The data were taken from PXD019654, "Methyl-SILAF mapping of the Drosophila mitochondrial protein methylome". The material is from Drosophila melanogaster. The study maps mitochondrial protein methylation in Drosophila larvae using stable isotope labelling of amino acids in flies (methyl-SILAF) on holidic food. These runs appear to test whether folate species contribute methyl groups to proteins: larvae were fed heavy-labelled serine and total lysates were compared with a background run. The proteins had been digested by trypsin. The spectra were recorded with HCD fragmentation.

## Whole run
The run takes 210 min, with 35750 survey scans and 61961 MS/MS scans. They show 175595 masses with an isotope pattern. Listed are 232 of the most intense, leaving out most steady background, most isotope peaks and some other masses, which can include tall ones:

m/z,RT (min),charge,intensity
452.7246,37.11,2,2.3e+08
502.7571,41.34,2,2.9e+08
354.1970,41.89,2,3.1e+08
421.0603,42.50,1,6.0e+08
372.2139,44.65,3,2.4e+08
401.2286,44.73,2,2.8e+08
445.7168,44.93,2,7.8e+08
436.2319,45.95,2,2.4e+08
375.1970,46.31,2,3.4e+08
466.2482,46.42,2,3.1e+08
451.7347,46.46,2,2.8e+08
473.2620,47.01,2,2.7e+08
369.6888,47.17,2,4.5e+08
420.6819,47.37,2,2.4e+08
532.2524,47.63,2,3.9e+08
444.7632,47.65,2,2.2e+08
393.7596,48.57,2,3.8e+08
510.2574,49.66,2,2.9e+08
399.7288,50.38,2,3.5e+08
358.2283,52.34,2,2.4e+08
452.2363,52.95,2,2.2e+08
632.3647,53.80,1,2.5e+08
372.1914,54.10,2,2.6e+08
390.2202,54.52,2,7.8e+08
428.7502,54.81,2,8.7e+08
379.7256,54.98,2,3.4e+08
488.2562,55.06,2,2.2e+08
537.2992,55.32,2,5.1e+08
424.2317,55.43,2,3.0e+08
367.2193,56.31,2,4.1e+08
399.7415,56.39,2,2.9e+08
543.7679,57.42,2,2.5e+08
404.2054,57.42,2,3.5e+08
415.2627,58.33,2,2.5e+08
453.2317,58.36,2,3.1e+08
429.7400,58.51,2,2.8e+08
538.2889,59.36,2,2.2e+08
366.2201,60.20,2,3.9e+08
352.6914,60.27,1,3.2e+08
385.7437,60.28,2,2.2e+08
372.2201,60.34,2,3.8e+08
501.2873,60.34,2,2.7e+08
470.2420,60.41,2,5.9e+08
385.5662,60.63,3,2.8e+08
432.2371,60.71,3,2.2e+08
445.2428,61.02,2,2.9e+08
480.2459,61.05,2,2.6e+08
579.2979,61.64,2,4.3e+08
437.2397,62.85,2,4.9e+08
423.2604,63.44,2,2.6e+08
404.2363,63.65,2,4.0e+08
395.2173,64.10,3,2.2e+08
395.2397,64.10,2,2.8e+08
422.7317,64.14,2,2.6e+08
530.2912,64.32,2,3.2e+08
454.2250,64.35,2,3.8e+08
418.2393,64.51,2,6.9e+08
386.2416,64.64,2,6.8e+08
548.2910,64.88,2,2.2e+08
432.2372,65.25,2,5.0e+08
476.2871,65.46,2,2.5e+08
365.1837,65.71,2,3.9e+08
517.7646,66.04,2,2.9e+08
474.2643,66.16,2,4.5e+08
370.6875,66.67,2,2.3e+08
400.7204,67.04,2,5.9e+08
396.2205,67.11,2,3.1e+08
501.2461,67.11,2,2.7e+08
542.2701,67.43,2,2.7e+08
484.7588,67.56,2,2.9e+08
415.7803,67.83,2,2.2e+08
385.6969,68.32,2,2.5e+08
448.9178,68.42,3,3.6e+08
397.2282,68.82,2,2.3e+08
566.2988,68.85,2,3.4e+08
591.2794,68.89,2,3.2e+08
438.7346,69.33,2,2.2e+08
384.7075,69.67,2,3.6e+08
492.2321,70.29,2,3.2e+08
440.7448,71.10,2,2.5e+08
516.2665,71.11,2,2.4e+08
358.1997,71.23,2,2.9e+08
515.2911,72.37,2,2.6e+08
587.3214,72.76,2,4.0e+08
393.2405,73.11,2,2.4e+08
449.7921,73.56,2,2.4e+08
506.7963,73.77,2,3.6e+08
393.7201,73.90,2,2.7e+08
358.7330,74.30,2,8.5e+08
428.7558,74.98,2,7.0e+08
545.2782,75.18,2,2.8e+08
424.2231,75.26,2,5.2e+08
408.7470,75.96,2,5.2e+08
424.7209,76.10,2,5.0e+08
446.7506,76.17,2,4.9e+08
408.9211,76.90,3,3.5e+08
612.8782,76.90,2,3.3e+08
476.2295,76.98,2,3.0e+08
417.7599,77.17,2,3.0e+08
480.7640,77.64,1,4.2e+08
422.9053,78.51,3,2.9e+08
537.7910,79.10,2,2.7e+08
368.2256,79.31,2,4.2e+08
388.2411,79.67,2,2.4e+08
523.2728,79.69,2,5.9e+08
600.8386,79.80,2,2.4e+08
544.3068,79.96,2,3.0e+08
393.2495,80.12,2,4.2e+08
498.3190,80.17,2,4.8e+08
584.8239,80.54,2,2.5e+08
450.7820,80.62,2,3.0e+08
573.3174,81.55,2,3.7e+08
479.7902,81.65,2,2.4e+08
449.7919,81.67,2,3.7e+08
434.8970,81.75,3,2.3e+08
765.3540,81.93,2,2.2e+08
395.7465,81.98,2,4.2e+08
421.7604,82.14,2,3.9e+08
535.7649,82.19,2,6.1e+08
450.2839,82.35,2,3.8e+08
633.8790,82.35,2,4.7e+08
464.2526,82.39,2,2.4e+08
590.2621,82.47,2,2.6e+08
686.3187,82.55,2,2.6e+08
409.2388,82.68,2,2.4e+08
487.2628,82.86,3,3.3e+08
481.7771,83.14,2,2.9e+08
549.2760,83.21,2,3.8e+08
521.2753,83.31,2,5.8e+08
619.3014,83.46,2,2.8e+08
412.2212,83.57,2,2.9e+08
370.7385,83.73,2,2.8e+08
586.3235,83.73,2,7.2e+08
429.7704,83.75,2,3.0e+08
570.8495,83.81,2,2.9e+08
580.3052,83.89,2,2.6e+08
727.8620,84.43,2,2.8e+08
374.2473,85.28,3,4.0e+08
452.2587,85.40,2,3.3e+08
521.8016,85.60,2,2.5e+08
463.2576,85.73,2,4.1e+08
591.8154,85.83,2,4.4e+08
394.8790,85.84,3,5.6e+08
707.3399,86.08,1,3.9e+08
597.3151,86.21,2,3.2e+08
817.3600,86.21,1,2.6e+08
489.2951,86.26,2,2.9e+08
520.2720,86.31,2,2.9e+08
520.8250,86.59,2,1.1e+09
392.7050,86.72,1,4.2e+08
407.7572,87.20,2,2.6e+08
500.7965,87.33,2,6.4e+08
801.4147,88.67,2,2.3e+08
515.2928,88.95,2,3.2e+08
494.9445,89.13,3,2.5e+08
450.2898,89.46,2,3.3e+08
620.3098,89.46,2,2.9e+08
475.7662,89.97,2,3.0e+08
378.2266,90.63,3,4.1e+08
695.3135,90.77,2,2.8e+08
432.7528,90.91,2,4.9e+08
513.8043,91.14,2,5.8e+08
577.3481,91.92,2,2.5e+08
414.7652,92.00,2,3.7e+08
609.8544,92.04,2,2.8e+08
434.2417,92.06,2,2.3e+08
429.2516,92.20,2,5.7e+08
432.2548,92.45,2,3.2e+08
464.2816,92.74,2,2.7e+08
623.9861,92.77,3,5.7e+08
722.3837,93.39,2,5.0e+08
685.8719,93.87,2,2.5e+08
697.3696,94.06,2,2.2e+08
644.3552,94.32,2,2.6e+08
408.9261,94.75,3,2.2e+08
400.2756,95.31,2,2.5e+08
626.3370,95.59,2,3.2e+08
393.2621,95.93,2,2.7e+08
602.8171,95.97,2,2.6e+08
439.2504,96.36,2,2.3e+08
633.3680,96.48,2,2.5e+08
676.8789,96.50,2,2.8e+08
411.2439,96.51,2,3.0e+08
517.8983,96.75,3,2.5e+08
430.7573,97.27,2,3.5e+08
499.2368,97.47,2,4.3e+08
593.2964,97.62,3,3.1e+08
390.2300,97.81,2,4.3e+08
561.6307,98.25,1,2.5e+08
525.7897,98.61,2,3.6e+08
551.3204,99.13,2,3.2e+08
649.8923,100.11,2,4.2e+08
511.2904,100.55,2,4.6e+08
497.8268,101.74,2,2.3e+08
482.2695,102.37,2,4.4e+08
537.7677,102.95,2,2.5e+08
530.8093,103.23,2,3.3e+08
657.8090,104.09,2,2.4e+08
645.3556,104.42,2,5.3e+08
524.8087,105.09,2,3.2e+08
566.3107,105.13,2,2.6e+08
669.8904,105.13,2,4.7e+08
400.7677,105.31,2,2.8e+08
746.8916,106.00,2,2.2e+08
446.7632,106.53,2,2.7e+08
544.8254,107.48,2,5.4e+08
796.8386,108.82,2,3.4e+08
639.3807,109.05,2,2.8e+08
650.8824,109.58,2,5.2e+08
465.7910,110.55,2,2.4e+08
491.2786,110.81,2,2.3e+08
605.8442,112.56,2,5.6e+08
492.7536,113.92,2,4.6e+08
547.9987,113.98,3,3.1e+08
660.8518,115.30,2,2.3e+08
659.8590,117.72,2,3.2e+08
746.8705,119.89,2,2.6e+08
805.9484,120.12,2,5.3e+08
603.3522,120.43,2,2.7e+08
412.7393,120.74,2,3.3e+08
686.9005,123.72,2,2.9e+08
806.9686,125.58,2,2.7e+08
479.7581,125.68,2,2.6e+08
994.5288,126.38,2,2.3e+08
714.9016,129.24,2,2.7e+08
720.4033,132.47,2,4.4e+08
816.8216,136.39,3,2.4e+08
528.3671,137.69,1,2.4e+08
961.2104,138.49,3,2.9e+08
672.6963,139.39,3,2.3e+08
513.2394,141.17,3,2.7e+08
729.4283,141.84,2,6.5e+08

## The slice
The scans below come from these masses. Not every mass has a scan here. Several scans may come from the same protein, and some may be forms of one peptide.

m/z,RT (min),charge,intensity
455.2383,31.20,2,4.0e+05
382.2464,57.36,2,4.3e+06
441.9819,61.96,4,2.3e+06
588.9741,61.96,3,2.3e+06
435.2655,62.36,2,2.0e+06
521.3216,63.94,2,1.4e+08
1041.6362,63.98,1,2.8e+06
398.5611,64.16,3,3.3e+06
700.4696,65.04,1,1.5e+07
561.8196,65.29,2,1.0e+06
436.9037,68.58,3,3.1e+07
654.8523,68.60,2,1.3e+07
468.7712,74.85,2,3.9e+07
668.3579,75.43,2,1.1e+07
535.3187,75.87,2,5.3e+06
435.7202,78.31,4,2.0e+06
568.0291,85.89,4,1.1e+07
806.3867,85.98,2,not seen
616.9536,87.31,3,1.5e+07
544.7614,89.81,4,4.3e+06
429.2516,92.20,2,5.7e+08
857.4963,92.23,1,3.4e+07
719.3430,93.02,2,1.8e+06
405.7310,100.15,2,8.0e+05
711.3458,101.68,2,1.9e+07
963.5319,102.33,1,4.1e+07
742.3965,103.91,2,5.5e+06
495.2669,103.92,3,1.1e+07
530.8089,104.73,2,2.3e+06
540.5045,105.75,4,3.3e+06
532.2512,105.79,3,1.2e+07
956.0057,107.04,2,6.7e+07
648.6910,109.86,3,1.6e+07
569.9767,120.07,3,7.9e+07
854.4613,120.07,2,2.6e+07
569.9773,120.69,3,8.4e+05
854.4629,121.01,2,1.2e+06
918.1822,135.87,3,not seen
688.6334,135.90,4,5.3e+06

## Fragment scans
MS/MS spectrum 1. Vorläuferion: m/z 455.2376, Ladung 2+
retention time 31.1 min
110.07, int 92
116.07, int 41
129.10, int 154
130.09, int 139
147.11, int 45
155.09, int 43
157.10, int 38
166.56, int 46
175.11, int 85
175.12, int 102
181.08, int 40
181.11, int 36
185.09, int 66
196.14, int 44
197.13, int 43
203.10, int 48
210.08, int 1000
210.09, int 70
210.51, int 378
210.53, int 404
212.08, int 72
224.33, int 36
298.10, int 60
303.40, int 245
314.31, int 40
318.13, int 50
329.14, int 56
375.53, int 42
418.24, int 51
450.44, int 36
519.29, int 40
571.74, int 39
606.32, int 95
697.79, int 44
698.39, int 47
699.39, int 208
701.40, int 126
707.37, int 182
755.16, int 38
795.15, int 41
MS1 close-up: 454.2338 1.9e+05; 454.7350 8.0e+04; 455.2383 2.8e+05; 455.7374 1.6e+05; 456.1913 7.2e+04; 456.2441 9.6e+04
Candidates:
- TTTSTTAAR | very high
Source protein: Protein transport protein Sec61 subunit beta (Sec61beta, Q7JZN0)
Peak annotations: 175.12 y1 | 418.24 y4 | 519.29 y5 | 606.32 y6 | 707.37 y7 | 203.10 b2 | 185.09 b2-H2O | 175.11 a2

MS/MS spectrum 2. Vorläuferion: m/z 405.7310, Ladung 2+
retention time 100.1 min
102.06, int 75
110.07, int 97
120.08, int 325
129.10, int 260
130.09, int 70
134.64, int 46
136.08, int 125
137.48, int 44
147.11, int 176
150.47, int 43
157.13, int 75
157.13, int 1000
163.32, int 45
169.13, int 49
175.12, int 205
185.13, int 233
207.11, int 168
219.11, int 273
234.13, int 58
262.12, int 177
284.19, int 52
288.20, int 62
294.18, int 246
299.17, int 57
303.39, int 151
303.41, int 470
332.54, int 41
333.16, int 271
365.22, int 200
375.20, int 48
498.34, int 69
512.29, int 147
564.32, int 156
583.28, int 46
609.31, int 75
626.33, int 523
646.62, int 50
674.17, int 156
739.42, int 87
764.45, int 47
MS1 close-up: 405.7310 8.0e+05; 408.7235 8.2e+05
Candidates:
- ALNHSLR | moderate
Source protein: Heterochromatin protein 5, isoform B (HP5, Q9VYY7), if the peptide is right
Peak annotations: 175.12 y1 | 288.20 y2 | 185.13 b2 | 299.17 b3 | 157.13 a2 | 110.07 Imm-H

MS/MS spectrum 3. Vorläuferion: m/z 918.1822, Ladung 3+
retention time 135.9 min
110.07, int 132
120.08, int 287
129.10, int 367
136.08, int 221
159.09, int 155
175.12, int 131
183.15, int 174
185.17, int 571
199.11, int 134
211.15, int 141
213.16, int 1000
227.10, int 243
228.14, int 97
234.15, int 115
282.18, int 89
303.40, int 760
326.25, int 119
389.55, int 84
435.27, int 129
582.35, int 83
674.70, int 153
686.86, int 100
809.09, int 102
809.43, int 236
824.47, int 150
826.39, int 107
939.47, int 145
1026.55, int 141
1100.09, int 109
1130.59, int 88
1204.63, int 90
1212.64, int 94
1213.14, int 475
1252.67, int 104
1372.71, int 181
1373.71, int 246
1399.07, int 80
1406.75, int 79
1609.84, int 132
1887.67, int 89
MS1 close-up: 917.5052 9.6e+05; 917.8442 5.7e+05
Candidates:
- VLLPEFGGTKVN[Deamidated]LEGDQKELFLFR with an M+2 precursor | high
Source protein: 10 kDa heat shock protein, mitochondrial (Dmel\CG11267, Q9VU35)
Peak annotations: 175.12 y1 | 435.27 y3 | 582.35 y4 | 824.47 y6 | 1252.67 y10 | 1609.84 y13 | 1026.55 y18 2+ | 1100.09 y19 2+ | 1213.14 y21 2+ | 809.09 y21 3+ | 213.16 b2 | 326.25 b3 | 1204.63 y21-NH3 2+ | 185.17 a2 | 183.15 internal LP-CO | 199.11 internal PE-CO | 211.15 internal LP | 227.10 internal PE | 120.08 Imm-F | 809.43 y21 3+ iso1

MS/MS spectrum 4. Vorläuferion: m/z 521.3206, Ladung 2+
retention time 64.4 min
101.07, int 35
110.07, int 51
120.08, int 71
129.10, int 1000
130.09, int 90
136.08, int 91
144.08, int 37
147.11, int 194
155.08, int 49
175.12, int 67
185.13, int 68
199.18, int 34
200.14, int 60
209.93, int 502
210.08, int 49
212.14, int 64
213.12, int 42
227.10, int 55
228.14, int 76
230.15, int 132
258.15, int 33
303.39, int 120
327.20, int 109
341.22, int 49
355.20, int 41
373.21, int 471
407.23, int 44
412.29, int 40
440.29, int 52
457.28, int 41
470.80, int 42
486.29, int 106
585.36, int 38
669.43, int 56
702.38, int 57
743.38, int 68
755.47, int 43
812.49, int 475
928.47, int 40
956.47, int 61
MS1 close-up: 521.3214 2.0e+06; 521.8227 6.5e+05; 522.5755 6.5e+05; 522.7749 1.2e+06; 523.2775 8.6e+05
Candidates:
- TKGGIVLPEK | very high
Source protein: 10 kDa heat shock protein, mitochondrial (Dmel\CG11267, Q9VU35)
Peak annotations: 147.11 y1 | 373.21 y3 | 486.29 y4 | 585.36 y5 | 755.47 y7 | 812.49 y8 | 470.80 y9 2+ | 230.15 b2 | 457.28 b5 | 669.43 b7 | 129.10 y1-H2O | 130.09 y1-NH3 | 258.15 y2-H2O | 355.20 y3-H2O | 212.14 b2-H2O | 213.12 b2-NH3 | 227.10 internal PE | 228.14 internal GGI | 327.20 internal GGIV

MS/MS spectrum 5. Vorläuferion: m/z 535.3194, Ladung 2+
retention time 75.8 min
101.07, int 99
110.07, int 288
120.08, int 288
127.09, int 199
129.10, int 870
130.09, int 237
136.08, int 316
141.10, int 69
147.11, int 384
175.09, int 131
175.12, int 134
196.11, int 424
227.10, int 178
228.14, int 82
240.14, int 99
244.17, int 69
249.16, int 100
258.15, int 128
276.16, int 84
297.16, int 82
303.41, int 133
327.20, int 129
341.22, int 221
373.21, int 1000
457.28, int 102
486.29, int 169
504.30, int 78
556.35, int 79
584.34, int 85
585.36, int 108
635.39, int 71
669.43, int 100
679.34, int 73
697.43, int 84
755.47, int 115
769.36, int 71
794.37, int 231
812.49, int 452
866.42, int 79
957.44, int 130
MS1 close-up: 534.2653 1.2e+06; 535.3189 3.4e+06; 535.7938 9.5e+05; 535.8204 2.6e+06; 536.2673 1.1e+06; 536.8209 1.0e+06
Relative to scan 4, this peptide measures about 28.00 Da heavier. Shared peaks include scan 4's y1, y3, y4, y5, y7 and y8. Shifted by that mass: that scan's b2 to 258.15, b7 to 697.43.
Candidates:
- [Formyl]-TKGGIVLPEK | high
Source protein: 10 kDa heat shock protein, mitochondrial (Dmel\CG11267, Q9VU35)
Peak annotations: 147.11 y1 | 276.16 y2 | 373.21 y3 | 486.29 y4 | 585.36 y5 | 755.47 y7 | 812.49 y8 | 258.15 b2 | 584.34 b6 | 697.43 b7 | 129.10 y1-H2O | 130.09 y1-NH3 | 240.14 b2-H2O | 297.16 b3-H2O | 556.35 a6 | 669.43 a7 | 228.14 internal GGI | 327.20 internal GGIV

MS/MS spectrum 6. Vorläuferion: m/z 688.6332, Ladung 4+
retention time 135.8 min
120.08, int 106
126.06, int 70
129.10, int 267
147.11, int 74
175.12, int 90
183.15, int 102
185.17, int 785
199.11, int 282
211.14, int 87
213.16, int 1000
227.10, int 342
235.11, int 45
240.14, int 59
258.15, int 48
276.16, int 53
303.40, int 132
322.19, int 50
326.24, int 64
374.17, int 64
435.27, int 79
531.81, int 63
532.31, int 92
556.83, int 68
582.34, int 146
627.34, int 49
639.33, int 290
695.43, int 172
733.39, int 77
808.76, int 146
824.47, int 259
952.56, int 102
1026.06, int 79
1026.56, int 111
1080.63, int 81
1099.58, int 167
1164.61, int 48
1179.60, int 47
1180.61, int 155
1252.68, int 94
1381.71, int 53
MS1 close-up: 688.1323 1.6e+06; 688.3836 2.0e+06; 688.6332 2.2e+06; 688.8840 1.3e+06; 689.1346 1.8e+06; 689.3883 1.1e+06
Candidates:
- VLLPEFGGTKVNLEGDQKELFLFR with an M+2 precursor | very high
Source protein: 10 kDa heat shock protein, mitochondrial (Dmel\CG11267, Q9VU35)
Peak annotations: 175.12 y1 | 322.19 y2 | 435.27 y3 | 582.34 y4 | 695.43 y5 | 824.47 y6 | 952.56 y7 | 1080.63 y8 | 1252.68 y10 | 1381.71 y11 | 1026.06 y18 2+ | 1099.58 y19 2+ | 733.39 y19 3+ | 808.76 y21 3+ | 213.16 b2 | 326.24 b3 | 531.81 y8-H2O 2+ | 532.31 y8-NH3 2+ | 185.17 a2 | 183.15 internal LP-CO | 199.11 internal PE-CO | 211.14 internal LP | 227.10 internal PE | 240.14 internal KE-H2O | 258.15 internal KE | 374.17 internal PEF | 120.08 Imm-F | 1026.56 y18 2+ iso1

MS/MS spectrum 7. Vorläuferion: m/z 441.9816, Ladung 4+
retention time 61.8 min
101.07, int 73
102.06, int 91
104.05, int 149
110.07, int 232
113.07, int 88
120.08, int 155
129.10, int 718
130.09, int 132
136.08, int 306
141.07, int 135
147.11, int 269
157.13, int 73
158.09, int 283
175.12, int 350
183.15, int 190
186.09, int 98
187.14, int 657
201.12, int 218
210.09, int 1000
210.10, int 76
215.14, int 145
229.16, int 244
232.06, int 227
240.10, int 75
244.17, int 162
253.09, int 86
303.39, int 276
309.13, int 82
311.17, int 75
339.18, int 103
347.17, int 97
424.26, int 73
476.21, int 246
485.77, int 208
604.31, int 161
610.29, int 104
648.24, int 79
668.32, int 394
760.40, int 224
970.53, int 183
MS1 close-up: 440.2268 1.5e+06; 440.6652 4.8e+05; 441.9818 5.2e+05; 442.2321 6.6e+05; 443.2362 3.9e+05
Candidates:
- NASTGNHIPIGVKEGDR | high
Source protein: 10 kDa heat shock protein, mitochondrial (Dmel\CG11267, Q9VU35)
Peak annotations: 175.12 y1 | 347.17 y3 | 476.21 y4 | 604.31 y5 | 760.40 y7 | 970.53 y9 | 485.77 y9 2+ | 186.09 b2 | 158.09 a2 | 309.13 internal GNH | 102.06 Imm-E | 110.07 Imm-H

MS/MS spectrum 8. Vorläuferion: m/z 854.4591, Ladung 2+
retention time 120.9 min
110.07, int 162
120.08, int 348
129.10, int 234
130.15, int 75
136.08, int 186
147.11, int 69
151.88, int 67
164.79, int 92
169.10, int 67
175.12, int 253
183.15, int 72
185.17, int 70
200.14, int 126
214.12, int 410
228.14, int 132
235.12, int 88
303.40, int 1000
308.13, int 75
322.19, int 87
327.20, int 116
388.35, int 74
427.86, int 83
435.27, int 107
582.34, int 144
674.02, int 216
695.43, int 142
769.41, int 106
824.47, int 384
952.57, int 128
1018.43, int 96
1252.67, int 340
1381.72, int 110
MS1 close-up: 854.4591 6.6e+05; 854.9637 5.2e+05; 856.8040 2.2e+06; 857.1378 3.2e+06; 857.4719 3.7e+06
Candidates:
- VNLEGDQKELFLFR | very high
Source protein: 10 kDa heat shock protein, mitochondrial (Dmel\CG11267, Q9VU35)
Peak annotations: 175.12 y1 | 322.19 y2 | 435.27 y3 | 582.34 y4 | 695.43 y5 | 824.47 y6 | 952.57 y7 | 1252.67 y10 | 1381.72 y11 | 214.12 b2 | 327.20 b3 | 200.14 internal NL-CO | 228.14 internal NL | 120.08 Imm-F

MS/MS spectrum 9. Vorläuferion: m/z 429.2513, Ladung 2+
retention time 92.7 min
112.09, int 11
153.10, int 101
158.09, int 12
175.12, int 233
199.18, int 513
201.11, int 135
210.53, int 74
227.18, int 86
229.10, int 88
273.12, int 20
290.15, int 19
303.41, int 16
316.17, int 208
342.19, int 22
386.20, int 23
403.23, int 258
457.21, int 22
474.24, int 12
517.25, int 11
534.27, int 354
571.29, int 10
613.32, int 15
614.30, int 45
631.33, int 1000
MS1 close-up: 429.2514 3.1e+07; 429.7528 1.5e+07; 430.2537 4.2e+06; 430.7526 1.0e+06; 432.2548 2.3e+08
Candidates:
- IIPMLDR | very high
Source protein: 10 kDa heat shock protein, mitochondrial (Dmel\CG11267, Q9VU35)
Peak annotations: 175.12 y1 | 290.15 y2 | 403.23 y3 | 534.27 y4 | 631.33 y5 | 316.17 y5 2+ | 227.18 b2 | 158.09 y1-NH3 | 273.12 y2-NH3 | 386.20 y3-NH3 | 517.25 y4-NH3 | 613.32 y5-H2O | 614.30 y5-NH3 | 199.18 a2 | 201.11 internal PM-CO | 229.10 internal PM | 342.19 internal IPM | 457.21 internal PMLD | 112.09 Imm-R-NH3

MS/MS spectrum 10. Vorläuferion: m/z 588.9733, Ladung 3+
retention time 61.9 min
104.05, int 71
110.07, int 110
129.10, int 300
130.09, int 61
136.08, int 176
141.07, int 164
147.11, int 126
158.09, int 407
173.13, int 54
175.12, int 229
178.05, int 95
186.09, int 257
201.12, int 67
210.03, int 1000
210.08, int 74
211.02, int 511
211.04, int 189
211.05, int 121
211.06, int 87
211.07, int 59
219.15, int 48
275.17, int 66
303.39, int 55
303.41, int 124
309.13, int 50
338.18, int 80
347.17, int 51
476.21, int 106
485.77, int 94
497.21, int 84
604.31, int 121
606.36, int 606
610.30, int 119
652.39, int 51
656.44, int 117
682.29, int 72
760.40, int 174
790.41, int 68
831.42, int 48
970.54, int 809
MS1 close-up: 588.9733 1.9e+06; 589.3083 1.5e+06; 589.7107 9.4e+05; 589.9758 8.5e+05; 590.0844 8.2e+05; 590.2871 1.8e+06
The same neutral mass as scan 7, at another charge and at about the same time. The peaks in common include that scan's b2, y1, y3, y4, y5, y7, y9 and y9 2+.
Candidates:
- NASTGNHIPIGVKEGDR | very high
Source protein: 10 kDa heat shock protein, mitochondrial (Dmel\CG11267, Q9VU35)
Peak annotations: 175.12 y1 | 347.17 y3 | 476.21 y4 | 604.31 y5 | 760.40 y7 | 970.54 y9 | 485.77 y9 2+ | 790.41 y15 2+ | 186.09 b2 | 682.29 b7 | 158.09 a2 | 309.13 internal GNH | 110.07 Imm-H

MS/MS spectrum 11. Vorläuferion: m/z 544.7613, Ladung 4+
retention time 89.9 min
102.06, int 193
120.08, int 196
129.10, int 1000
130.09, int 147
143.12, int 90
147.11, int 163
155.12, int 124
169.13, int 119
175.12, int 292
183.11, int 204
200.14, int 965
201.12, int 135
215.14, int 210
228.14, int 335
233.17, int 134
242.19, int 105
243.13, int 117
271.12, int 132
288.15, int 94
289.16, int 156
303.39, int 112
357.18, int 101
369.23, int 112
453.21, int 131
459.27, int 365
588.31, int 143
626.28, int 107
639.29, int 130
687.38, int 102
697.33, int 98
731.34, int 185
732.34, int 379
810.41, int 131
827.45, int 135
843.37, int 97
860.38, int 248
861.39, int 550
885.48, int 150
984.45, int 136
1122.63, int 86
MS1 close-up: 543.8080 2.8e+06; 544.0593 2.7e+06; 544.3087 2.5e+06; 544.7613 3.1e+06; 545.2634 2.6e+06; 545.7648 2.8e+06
Candidates:
- C[Carbamidomethyl]HLTNIAC[Carbamidomethyl]LMHNKYDASK | low
Source protein: Cathepsin D (cathD, Q7K485), if the peptide is right
Peak annotations: 147.11 y1 | 626.28 b5 | 129.10 y1-H2O | 130.09 y1-NH3 | 288.15 y3-NH3

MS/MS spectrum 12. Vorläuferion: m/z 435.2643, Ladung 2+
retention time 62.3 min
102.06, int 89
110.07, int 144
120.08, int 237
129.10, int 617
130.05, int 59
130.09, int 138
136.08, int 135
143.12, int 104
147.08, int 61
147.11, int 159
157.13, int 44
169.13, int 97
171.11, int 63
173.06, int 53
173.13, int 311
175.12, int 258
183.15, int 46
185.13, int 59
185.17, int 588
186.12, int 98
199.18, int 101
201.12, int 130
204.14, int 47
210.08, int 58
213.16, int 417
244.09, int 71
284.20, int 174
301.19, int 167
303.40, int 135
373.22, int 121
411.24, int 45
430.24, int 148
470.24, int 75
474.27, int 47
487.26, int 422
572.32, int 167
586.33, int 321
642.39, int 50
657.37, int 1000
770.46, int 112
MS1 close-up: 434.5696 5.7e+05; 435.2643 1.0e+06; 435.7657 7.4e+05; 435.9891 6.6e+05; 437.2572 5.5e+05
Candidates:
- VLAVGPGTR | very high
Source protein: 10 kDa heat shock protein, mitochondrial (Dmel\CG11267, Q9VU35)
Peak annotations: 175.12 y1 | 430.24 y4 | 487.26 y5 | 586.33 y6 | 657.37 y7 | 770.46 y8 | 213.16 b2 | 284.20 b3 | 470.24 y5-NH3 | 185.17 a2 | 143.12 internal AV-CO | 157.13 internal LA-CO | 171.11 internal AV | 185.13 internal LA

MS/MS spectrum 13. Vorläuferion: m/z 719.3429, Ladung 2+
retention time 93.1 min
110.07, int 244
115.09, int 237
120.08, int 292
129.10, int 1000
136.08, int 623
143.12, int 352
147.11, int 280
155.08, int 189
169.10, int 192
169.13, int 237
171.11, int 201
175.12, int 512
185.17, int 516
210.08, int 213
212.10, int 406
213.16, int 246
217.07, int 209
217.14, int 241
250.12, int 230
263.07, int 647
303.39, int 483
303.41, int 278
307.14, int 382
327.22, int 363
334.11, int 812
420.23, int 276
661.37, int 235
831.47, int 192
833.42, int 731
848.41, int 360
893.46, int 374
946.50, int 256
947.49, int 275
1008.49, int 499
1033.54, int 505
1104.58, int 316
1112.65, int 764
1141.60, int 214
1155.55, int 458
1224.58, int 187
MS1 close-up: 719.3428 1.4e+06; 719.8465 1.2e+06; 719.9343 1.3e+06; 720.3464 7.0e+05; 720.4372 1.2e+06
Candidates:
- M[Oxidation]DAASIGDLQLC[Carbamidomethyl]K | very high
Source protein: Cathepsin D (cathD, Q7K485)
Peak annotations: 147.11 y1 | 307.14 y2 | 420.23 y3 | 661.37 y5 | 833.42 y7 | 946.50 y8 | 1033.54 y9 | 1104.58 y10 | 263.07 b2 | 334.11 b3 | 129.10 y1-H2O

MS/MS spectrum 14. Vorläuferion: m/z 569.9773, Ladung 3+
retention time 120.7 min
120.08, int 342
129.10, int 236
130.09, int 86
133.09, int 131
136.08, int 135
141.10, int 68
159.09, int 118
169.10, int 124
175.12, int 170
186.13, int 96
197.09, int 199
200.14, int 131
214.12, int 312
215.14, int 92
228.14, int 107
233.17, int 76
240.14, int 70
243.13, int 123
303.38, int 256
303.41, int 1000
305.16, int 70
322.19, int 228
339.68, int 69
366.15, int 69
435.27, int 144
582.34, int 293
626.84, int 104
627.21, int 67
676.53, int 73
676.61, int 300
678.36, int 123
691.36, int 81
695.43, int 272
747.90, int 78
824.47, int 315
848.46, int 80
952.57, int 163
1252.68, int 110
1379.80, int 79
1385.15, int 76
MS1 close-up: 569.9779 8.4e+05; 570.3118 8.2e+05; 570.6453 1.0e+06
Same neutral mass as scan 8, in a different charge state and at about the same time. The peaks in common include scan 8's y1, y2, y3, y4, y5, y6, y7 and y10.
Candidates:
- VNLEGDQKELFLFR | very high
Source protein: 10 kDa heat shock protein, mitochondrial (Dmel\CG11267, Q9VU35)
Peak annotations: 175.12 y1 | 322.19 y2 | 435.27 y3 | 582.34 y4 | 695.43 y5 | 824.47 y6 | 952.57 y7 | 1252.68 y10 | 626.84 y10 2+ | 691.36 y11 2+ | 747.90 y12 2+ | 214.12 b2 | 305.16 y2-NH3 | 197.09 b2-NH3 | 186.13 a2 | 200.14 internal NL-CO | 215.14 internal LE-CO | 228.14 internal NL | 243.13 internal LE | 120.08 Imm-F

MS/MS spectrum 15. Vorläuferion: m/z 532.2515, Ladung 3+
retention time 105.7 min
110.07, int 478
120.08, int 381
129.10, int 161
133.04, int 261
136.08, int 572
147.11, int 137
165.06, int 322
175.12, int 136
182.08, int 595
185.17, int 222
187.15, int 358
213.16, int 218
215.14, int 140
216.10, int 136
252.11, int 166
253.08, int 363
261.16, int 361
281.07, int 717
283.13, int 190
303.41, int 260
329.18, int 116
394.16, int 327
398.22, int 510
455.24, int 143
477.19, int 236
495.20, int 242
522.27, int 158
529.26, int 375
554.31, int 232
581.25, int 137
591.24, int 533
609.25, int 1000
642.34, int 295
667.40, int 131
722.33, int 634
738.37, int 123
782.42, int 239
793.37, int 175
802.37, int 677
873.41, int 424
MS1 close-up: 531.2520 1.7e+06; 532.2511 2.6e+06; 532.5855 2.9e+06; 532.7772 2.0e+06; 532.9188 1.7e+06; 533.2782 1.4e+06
Candidates:
- C[Pyro-carbamidomethyl]HLTNIAC[Carbamidomethyl]LMHNK | moderate
Source protein: Cathepsin D (cathD, Q7K485), if the peptide is right
Peak annotations: 147.11 y1 | 261.16 y2 | 398.22 y3 | 529.26 y4 | 642.34 y5 | 802.37 y6 | 873.41 y7 | 281.07 b2 | 394.16 b3 | 495.20 b4 | 609.25 b5 | 722.33 b6 | 793.37 b7 | 129.10 y1-H2O | 591.24 b5-H2O | 253.08 a2 | 581.25 a5 | 187.15 internal LT-CO | 215.14 internal LT | 216.10 internal TN | 252.11 internal HN | 329.18 internal LTN | 110.07 Imm-H | 133.04 Imm-C(cam)

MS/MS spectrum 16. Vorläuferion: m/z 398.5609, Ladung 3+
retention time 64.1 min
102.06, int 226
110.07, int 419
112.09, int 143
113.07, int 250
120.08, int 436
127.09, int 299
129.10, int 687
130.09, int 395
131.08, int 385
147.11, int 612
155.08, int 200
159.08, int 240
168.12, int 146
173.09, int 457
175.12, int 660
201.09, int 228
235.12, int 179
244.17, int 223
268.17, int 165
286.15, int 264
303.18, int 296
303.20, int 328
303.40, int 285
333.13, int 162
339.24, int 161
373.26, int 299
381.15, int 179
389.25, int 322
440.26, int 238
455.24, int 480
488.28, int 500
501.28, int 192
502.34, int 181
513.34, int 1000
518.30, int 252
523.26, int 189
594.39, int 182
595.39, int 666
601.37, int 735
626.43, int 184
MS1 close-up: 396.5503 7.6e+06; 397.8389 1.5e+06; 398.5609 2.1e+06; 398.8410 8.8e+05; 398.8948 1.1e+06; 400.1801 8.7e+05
Candidates:
- ASTGNHIPIGVK | high
Source protein: 10 kDa heat shock protein, mitochondrial (Dmel\CG11267, Q9VU35)
Peak annotations: 147.11 y1 | 303.20 y3 | 513.34 y5 | 626.43 y6 | 518.30 y10 2+ | 159.08 b2 | 129.10 y1-H2O | 130.09 y1-NH3 | 131.08 a2 | 268.17 internal PIG | 110.07 Imm-H

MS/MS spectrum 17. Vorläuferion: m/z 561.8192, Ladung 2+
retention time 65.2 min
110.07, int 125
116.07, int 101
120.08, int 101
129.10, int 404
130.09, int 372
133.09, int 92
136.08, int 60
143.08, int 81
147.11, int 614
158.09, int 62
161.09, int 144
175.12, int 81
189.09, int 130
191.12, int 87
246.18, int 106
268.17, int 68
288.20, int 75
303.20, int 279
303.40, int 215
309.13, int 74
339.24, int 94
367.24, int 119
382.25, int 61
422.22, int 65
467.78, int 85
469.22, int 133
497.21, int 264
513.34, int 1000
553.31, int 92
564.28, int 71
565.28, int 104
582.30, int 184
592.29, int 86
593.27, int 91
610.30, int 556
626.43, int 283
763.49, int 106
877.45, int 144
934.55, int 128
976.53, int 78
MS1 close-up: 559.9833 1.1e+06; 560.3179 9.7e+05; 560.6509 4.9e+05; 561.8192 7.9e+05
Against scan 16, the neutral mass is about 71.04 Da lighter. Recurring here: scan 16's y1, y3, y5 and y6.
Candidates:
- STGNHIPIGVK | very high
Source protein: 10 kDa heat shock protein, mitochondrial (Dmel\CG11267, Q9VU35)
Peak annotations: 147.11 y1 | 246.18 y2 | 303.20 y3 | 513.34 y5 | 626.43 y6 | 763.49 y7 | 382.25 y7 2+ | 934.55 y9 | 467.78 y9 2+ | 189.09 b2 | 497.21 b5 | 610.30 b6 | 877.45 b9 | 976.53 b10 | 129.10 y1-H2O | 130.09 y1-NH3 | 592.29 b6-H2O | 593.27 b6-NH3 | 161.09 a2 | 469.22 a5 | 582.30 a6 | 553.31 parent-NH3 2+ | 268.17 internal PIG | 309.13 internal GNH | 367.24 internal PIGV | 422.22 internal GNHI | 110.07 Imm-H

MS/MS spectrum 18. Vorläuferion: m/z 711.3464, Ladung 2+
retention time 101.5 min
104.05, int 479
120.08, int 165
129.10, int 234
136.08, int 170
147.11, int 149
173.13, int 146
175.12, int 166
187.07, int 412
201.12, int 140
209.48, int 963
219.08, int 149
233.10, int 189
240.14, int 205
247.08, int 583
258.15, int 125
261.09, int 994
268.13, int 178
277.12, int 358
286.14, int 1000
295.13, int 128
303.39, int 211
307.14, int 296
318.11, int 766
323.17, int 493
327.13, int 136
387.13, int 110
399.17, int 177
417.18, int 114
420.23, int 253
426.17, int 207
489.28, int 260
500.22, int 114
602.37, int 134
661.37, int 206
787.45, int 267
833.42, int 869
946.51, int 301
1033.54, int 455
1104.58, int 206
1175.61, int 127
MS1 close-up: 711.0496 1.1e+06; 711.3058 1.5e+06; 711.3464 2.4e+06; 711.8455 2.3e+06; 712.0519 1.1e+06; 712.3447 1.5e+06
Relative to scan 13, the neutral mass is about 15.99 Da lighter. Recurring here: scan 13's y1, y2, y3, y5, y7, y8, y9 and y10. Shifted by that mass: that scan's b2 to 247.08, b3 to 318.11.
Candidates:
- MDAASIGDLQLC[Carbamidomethyl]K | very high
Source protein: Cathepsin D (cathD, Q7K485)
Peak annotations: 147.11 y1 | 307.14 y2 | 420.23 y3 | 661.37 y5 | 833.42 y7 | 946.51 y8 | 1033.54 y9 | 1104.58 y10 | 1175.61 y11 | 247.08 b2 | 318.11 b3 | 129.10 y1-H2O | 219.08 a2 | 240.14 internal SIG-H2O | 258.15 internal SIG | 286.14 internal IGD | 104.05 Imm-M

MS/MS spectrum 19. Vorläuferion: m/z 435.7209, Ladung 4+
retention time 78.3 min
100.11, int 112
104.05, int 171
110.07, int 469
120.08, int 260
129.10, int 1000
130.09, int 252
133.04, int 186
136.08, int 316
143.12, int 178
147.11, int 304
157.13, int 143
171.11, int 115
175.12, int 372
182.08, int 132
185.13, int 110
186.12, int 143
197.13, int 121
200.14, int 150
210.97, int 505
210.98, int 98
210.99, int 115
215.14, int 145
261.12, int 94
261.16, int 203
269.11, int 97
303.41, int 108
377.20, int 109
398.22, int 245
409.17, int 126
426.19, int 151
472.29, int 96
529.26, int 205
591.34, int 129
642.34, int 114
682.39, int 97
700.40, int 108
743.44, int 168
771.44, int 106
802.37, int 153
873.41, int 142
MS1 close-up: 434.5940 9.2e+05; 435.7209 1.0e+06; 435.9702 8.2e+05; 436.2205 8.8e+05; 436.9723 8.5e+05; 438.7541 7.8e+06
Candidates:
- KC[Carbamidomethyl]HLTNIAC[Carbamidomethyl]LMHNK | very high
Source protein: Cathepsin D (cathD, Q7K485)
Peak annotations: 147.11 y1 | 261.16 y2 | 398.22 y3 | 529.26 y4 | 642.34 y5 | 802.37 y6 | 873.41 y7 | 426.19 b3 | 129.10 y1-H2O | 130.09 y1-NH3 | 409.17 b3-NH3 | 104.05 Imm-M | 110.07 Imm-H | 133.04 Imm-C(cam)

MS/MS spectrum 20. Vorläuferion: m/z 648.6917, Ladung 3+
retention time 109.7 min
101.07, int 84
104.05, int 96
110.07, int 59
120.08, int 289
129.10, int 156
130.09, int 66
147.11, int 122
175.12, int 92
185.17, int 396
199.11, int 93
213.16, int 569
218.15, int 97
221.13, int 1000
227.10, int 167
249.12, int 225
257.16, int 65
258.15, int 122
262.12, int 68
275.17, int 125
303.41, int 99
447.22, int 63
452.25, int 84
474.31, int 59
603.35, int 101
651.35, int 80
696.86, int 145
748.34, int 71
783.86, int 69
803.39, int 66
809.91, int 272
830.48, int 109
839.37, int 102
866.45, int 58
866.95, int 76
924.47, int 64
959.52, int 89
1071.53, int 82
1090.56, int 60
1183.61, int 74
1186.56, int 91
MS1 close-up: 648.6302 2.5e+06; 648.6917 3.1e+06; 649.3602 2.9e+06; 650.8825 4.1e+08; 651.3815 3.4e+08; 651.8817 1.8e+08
Candidates:
- VLLPEFGGTKVNLEGDQK | high
Source protein: 10 kDa heat shock protein, mitochondrial (Dmel\CG11267, Q9VU35)
Peak annotations: 147.11 y1 | 275.17 y2 | 447.22 y4 | 803.39 y7 | 696.86 y13 2+ | 809.91 y15 2+ | 866.45 y16 2+ | 213.16 b2 | 129.10 y1-H2O | 130.09 y1-NH3 | 257.16 y2-H2O | 258.15 y2-NH3 | 185.17 a2 | 262.12 internal FGG | 101.07 Imm-Q | 120.08 Imm-F | 866.95 y16 2+ iso1

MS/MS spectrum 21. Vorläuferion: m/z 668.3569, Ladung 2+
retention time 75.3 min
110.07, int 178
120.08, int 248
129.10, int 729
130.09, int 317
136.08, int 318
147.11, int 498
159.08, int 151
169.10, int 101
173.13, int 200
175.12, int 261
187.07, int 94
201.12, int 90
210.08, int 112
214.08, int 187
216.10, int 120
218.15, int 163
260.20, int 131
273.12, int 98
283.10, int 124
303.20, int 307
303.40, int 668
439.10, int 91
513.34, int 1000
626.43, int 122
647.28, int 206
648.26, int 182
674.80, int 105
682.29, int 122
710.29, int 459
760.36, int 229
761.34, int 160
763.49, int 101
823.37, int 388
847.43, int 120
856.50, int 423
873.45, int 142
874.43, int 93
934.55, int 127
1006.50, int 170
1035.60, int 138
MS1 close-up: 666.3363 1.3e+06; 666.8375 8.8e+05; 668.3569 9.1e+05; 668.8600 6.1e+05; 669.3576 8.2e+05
Relative to scan 16, this peptide measures about 142.04 Da heavier. Shared peaks include scan 16's y1, y3, y5 and y6.
Candidates:
- [Formyl]-NASTGNHIPIGVK | high
Source protein: 10 kDa heat shock protein, mitochondrial (Dmel\CG11267, Q9VU35)
Peak annotations: 147.11 y1 | 303.20 y3 | 513.34 y5 | 626.43 y6 | 763.49 y7 | 934.55 y9 | 1035.60 y10 | 214.08 b2 | 710.29 b7 | 823.37 b8 | 129.10 y1-H2O | 130.09 y1-NH3 | 283.10 b3-H2O | 273.12 a3 | 682.29 a7 | 159.08 internal AS | 110.07 Imm-H

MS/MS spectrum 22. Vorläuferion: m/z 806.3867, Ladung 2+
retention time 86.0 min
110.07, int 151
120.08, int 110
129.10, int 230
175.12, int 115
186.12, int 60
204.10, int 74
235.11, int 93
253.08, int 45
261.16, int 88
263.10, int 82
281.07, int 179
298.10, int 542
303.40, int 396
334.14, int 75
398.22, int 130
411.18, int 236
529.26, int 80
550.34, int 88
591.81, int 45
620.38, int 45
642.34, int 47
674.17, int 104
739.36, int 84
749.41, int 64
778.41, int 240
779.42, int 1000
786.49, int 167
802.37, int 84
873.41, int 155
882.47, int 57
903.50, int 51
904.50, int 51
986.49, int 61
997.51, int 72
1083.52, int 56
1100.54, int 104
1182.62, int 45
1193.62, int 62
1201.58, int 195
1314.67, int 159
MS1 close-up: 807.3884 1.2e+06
Relative to scan 19, the neutral mass is about 128.10 Da lighter. The peaks in common include scan 19's y2, y3, y4, y5, y6 and y7. Moved by the same mass: scan 19's b3 to 298.10 (b2 here).
Candidates:
- C[Carbamidomethyl]HLTNIAC[Carbamidomethyl]LMHNK | very high
Source protein: Cathepsin D (cathD, Q7K485)
Peak annotations: 261.16 y2 | 398.22 y3 | 529.26 y4 | 642.34 y5 | 802.37 y6 | 873.41 y7 | 986.49 y8 | 1100.54 y9 | 1201.58 y10 | 1314.67 y11 | 298.10 b2 | 411.18 b3 | 739.36 b6 | 1083.52 b9 | 129.10 y1-H2O | 110.07 Imm-H

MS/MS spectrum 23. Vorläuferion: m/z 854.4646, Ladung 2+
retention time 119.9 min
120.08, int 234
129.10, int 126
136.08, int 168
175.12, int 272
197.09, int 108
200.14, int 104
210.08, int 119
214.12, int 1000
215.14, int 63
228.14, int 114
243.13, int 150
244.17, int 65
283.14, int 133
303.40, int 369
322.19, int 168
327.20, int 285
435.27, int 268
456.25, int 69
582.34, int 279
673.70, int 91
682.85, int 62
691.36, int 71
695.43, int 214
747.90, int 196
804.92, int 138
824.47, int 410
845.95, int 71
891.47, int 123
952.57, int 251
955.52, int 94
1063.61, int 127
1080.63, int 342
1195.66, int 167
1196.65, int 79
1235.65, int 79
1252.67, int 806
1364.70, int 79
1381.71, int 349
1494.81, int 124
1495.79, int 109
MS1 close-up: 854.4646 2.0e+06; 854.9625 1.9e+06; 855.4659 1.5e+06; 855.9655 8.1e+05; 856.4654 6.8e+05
The same neutral mass as scan 14, at another charge. Recurring here: that scan's y3, y4, y5, y6, y7, y10, y11 2+ and y12 2+.
Candidates:
- VNLEGDQKELFLFR | very high
Source protein: 10 kDa heat shock protein, mitochondrial (Dmel\CG11267, Q9VU35)
Peak annotations: 175.12 y1 | 322.19 y2 | 435.27 y3 | 582.34 y4 | 695.43 y5 | 824.47 y6 | 952.57 y7 | 1080.63 y8 | 1195.66 y9 | 1252.67 y10 | 1381.71 y11 | 691.36 y11 2+ | 1494.81 y12 | 747.90 y12 2+ | 804.92 y13 2+ | 214.12 b2 | 327.20 b3 | 456.25 b4 | 1063.61 y8-NH3 | 1235.65 y10-NH3 | 1364.70 y11-NH3 | 682.85 y11-NH3 2+ | 197.09 b2-NH3 | 845.95 parent-NH3 2+ | 200.14 internal NL-CO | 215.14 internal LE-CO | 228.14 internal NL | 243.13 internal LE | 120.08 Imm-F

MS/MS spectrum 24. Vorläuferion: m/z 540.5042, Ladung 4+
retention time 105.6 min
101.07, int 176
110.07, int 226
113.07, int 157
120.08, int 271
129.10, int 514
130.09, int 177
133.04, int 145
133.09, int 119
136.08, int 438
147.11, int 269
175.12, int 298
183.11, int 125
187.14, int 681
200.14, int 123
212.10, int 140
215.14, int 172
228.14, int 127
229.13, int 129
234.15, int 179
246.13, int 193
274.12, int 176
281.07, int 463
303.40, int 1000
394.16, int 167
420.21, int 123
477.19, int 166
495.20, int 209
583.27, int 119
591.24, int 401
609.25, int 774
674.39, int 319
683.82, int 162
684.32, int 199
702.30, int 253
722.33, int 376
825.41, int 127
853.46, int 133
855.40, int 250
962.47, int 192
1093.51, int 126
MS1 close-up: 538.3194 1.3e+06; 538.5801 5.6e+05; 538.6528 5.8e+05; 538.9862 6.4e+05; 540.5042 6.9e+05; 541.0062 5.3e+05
Candidates:
- C[Pyro-carbamidomethyl]HLTNIAC[Carbamidomethyl]LMHNKYDASK | moderate
Source protein: Cathepsin D (cathD, Q7K485), if the peptide is right
Peak annotations: 147.11 y1 | 234.15 y2 | 420.21 y4 | 583.27 y5 | 825.41 y7 | 962.47 y8 | 1093.51 y9 | 683.82 y11 2+ | 281.07 b2 | 394.16 b3 | 495.20 b4 | 609.25 b5 | 722.33 b6 | 129.10 y1-H2O | 130.09 y1-NH3 | 591.24 b5-H2O | 187.14 internal LT-CO | 200.14 internal NI-CO | 215.14 internal LT | 228.14 internal NI | 246.13 internal C[Carbamidomethyl]L-CO | 274.12 internal C[Carbamidomethyl]L | 110.07 Imm-H | 133.04 Imm-C(cam) | 136.08 Imm-Y | 684.32 y11 2+ iso1

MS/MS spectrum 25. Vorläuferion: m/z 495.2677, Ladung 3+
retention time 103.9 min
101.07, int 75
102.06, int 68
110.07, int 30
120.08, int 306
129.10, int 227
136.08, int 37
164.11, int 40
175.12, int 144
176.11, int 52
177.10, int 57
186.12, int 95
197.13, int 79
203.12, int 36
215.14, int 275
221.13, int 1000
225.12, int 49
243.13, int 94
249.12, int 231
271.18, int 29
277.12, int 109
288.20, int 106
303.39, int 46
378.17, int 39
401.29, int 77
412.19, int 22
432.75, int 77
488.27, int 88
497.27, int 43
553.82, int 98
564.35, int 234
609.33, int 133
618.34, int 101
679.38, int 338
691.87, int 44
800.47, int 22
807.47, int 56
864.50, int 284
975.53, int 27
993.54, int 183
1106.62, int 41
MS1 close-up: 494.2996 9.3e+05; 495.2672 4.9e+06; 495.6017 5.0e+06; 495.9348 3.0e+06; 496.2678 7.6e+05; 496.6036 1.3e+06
Candidates:
- TFELEGKDYILR | very high
Source protein: Cathepsin D (cathD, Q7K485)
Peak annotations: 175.12 y1 | 288.20 y2 | 401.29 y3 | 564.35 y4 | 679.38 y5 | 807.47 y6 | 864.50 y7 | 432.75 y7 2+ | 993.54 y8 | 497.27 y8 2+ | 1106.62 y9 | 553.82 y9 2+ | 618.34 y10 2+ | 691.87 y11 2+ | 249.12 b2 | 378.17 b3 | 271.18 y2-NH3 | 975.53 y8-H2O | 488.27 y8-H2O 2+ | 609.33 y10-H2O 2+ | 221.13 a2 | 186.12 internal GK | 215.14 internal EL-CO | 225.12 internal EL-H2O | 243.13 internal EL | 277.12 internal FE | 102.06 Imm-E | 120.08 Imm-F | 136.08 Imm-Y

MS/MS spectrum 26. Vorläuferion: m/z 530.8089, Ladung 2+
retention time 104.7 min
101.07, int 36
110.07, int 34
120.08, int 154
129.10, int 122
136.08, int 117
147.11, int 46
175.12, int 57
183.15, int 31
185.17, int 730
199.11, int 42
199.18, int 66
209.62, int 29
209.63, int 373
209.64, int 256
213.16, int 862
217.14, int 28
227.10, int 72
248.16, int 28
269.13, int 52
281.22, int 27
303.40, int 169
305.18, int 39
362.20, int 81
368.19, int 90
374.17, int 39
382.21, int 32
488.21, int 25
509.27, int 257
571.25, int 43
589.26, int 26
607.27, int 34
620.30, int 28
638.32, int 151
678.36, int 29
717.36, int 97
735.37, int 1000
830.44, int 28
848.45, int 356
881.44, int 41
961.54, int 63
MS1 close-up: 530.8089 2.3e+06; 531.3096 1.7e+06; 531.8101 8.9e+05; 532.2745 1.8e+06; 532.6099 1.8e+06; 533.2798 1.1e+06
Compared with scan 20, the neutral mass is about 883.45 Da lighter. The peaks in common include that scan's b2 and y1. Moved by the same mass, divided by the ion's charge: scan 20's y15 2+ to 368.19 (y7 2+ here).
Candidates:
- VLLPEFGGTK | very high
Source protein: 10 kDa heat shock protein, mitochondrial (Dmel\CG11267, Q9VU35)
Peak annotations: 147.11 y1 | 248.16 y2 | 305.18 y3 | 362.20 y4 | 509.27 y5 | 638.32 y6 | 735.37 y7 | 368.19 y7 2+ | 848.45 y8 | 961.54 y9 | 213.16 b2 | 129.10 y1-H2O | 620.30 y6-H2O | 717.36 y7-H2O | 830.44 y8-H2O | 185.17 a2 | 199.11 internal PE-CO | 227.10 internal PE | 374.17 internal PEF | 488.21 internal PEFGG | 589.26 internal PEFGGT | 120.08 Imm-F

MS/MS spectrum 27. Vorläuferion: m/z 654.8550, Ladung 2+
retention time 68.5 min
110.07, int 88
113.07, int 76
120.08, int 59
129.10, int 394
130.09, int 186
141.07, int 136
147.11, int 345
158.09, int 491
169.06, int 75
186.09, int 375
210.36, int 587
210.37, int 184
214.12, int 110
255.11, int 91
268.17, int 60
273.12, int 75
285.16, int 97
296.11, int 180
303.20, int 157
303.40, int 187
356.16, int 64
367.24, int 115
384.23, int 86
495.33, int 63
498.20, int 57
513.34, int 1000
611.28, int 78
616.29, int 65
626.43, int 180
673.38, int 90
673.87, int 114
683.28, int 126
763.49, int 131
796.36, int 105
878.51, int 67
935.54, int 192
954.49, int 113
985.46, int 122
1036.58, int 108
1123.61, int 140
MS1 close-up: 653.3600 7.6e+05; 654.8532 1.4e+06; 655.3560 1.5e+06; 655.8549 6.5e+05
Compared with scan 21, the neutral mass is about 27.00 Da lighter. Recurring here: that scan's y1, y3, y5, y6 and y7. Moved by the same mass: scan 21's b7 to 683.28, b8 to 796.36.
Candidates:
- NASTGN[Deamidated]HIPIGVK | very high
Source protein: 10 kDa heat shock protein, mitochondrial (Dmel\CG11267, Q9VU35)
Peak annotations: 147.11 y1 | 303.20 y3 | 513.34 y5 | 626.43 y6 | 763.49 y7 | 878.51 y8 | 935.54 y9 | 1036.58 y10 | 1123.61 y11 | 186.09 b2 | 273.12 b3 | 683.28 b7 | 796.36 b8 | 129.10 y1-H2O | 130.09 y1-NH3 | 169.06 b2-NH3 | 255.11 b3-H2O | 356.16 b4-H2O | 158.09 a2 | 268.17 internal PIG | 367.24 internal PIGV | 110.07 Imm-H

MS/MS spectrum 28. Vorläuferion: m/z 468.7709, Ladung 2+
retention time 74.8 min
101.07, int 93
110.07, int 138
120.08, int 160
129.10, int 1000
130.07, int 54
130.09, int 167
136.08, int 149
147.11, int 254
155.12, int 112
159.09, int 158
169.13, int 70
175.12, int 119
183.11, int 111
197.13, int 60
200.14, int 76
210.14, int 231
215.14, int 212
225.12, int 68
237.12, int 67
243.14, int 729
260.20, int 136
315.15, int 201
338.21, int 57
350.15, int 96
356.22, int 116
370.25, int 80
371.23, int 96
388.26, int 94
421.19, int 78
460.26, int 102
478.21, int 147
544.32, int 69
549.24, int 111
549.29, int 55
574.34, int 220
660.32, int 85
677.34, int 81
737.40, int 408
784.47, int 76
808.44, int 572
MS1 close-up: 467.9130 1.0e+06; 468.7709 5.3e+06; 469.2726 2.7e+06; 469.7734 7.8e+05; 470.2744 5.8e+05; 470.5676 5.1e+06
Candidates:
- KAYWQIK | very high
Source protein: Cathepsin D (cathD, Q7K485)
Peak annotations: 147.11 y1 | 260.20 y2 | 388.26 y3 | 574.34 y4 | 737.40 y5 | 808.44 y6 | 200.14 b2 | 549.29 b4 | 677.34 b5 | 129.10 y1-H2O | 130.09 y1-NH3 | 370.25 y3-H2O | 371.23 y3-NH3 | 183.11 b2-NH3 | 660.32 b5-NH3 | 460.26 parent-NH3 2+ | 315.15 internal WQ | 350.15 internal YW | 421.19 internal AYW | 478.21 internal YWQ | 549.24 internal AYWQ | 101.07 Imm-Q | 136.08 Imm-Y | 159.09 Imm-W

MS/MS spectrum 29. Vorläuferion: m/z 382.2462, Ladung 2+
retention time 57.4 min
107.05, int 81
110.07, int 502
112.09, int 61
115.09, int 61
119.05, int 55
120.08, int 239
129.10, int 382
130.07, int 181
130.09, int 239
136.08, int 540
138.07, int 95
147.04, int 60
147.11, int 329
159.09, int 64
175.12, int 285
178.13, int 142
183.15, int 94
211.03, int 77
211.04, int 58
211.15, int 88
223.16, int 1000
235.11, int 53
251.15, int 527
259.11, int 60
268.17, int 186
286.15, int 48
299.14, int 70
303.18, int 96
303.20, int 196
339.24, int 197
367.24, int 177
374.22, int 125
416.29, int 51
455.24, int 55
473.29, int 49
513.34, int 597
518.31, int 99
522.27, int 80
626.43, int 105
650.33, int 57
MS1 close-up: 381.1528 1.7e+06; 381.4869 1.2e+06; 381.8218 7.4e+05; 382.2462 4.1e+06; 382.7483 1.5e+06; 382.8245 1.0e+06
Relative to scan 17, the neutral mass is about 359.15 Da lighter. Recurring here: that scan's y1, y3, y5 and y6. Moved by the same mass: that scan's b6 to 251.15 (b2 here), b9 to 518.31 (b5 here).
Candidates:
- HIPIGVK | very high
Source protein: 10 kDa heat shock protein, mitochondrial (Dmel\CG11267, Q9VU35)
Peak annotations: 147.11 y1 | 303.20 y3 | 416.29 y4 | 513.34 y5 | 626.43 y6 | 251.15 b2 | 518.31 b5 | 129.10 y1-H2O | 130.09 y1-NH3 | 223.16 a2 | 183.15 internal IP-CO | 211.15 internal IP | 268.17 internal PIG | 367.24 internal PIGV | 110.07 Imm-H

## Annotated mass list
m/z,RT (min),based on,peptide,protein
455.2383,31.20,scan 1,TTTSTTAAR,Sec61beta
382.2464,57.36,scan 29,HIPIGVK,"10 kDa heat shock protein, mitochondrial (Q9VU35)"
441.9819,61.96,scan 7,NASTGNHIPIGVKEGDR,"10 kDa heat shock protein, mitochondrial (Q9VU35)"
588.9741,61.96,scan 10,NASTGNHIPIGVKEGDR,"10 kDa heat shock protein, mitochondrial (Q9VU35)"
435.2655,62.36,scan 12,VLAVGPGTR,"10 kDa heat shock protein, mitochondrial (Q9VU35)"
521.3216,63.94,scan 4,TKGGIVLPEK,"10 kDa heat shock protein, mitochondrial (Q9VU35)"
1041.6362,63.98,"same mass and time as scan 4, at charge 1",TKGGIVLPEK,"10 kDa heat shock protein, mitochondrial (Q9VU35)"
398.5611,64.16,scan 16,ASTGNHIPIGVK,"10 kDa heat shock protein, mitochondrial (Q9VU35)"
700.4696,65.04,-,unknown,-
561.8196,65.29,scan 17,STGNHIPIGVK,"10 kDa heat shock protein, mitochondrial (Q9VU35)"
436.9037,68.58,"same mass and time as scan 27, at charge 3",NASTGN[Deamidated]HIPIGVK,"10 kDa heat shock protein, mitochondrial (Q9VU35)"
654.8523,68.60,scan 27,NASTGN[Deamidated]HIPIGVK,"10 kDa heat shock protein, mitochondrial (Q9VU35)"
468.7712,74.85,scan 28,KAYWQIK,cathD
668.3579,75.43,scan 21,[Formyl]-NASTGNHIPIGVK,"10 kDa heat shock protein, mitochondrial (Q9VU35)"
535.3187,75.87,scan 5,[Formyl]-TKGGIVLPEK,"10 kDa heat shock protein, mitochondrial (Q9VU35)"
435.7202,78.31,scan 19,KC[Carbamidomethyl]HLTNIAC[Carbamidomethyl]LMHNK,cathD
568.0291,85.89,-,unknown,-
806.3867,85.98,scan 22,C[Carbamidomethyl]HLTNIAC[Carbamidomethyl]LMHNK,cathD
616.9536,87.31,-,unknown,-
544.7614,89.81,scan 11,C[Carbamidomethyl]HLTNIAC[Carbamidomethyl]LMHNKYDASK (uncertain),"cathD, if the peptide is right"
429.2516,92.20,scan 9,IIPMLDR,"10 kDa heat shock protein, mitochondrial (Q9VU35)"
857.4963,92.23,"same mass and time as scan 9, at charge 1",IIPMLDR,"10 kDa heat shock protein, mitochondrial (Q9VU35)"
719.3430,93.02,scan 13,M[Oxidation]DAASIGDLQLC[Carbamidomethyl]K,cathD
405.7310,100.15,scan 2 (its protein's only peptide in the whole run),ALNHSLR (uncertain),"HP5, if the peptide is right (rests on one peptide)"
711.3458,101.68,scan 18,MDAASIGDLQLC[Carbamidomethyl]K,cathD
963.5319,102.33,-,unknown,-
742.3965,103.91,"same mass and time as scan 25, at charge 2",TFELEGKDYILR,cathD
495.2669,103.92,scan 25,TFELEGKDYILR,cathD
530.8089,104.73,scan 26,VLLPEFGGTK,"10 kDa heat shock protein, mitochondrial (Q9VU35)"
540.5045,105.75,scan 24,C[Pyro-carbamidomethyl]HLTNIAC[Carbamidomethyl]LMHNKYDASK (uncertain),"cathD, if the peptide is right"
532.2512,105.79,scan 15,C[Pyro-carbamidomethyl]HLTNIAC[Carbamidomethyl]LMHNK (uncertain),"cathD, if the peptide is right"
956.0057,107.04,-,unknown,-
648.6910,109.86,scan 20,VLLPEFGGTKVNLEGDQK,"10 kDa heat shock protein, mitochondrial (Q9VU35)"
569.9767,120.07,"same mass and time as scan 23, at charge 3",VNLEGDQKELFLFR,"10 kDa heat shock protein, mitochondrial (Q9VU35)"
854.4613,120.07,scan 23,VNLEGDQKELFLFR,"10 kDa heat shock protein, mitochondrial (Q9VU35)"
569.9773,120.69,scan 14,VNLEGDQKELFLFR,"10 kDa heat shock protein, mitochondrial (Q9VU35)"
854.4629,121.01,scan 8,VNLEGDQKELFLFR,"10 kDa heat shock protein, mitochondrial (Q9VU35)"
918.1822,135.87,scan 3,VLLPEFGGTKVN[Deamidated]LEGDQKELFLFR with an M+2 precursor,"10 kDa heat shock protein, mitochondrial (Q9VU35)"
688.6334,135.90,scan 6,VLLPEFGGTKVNLEGDQKELFLFR with an M+2 precursor,"10 kDa heat shock protein, mitochondrial (Q9VU35)"

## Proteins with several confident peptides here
- Scans 3, 4, 5, 6, 7, 8, 9, 10, 12, 14, 16, 17, 20, 21, 23, 26, 27 and 29: 12 peptides of 10 kDa heat shock protein, mitochondrial (Dmel\CG11267, Q9VU35). These scans cover residues 8-14, 26-35 and 45-94 of its 103 residues.
- Scans 13, 18, 19, 22, 25 and 28: 5 peptides of Cathepsin D (cathD, Q7K485). These scans cover residues 103-116, 250-269 and 328-339 of its 392 residues. Scans 11, 15 and 24 may belong here too.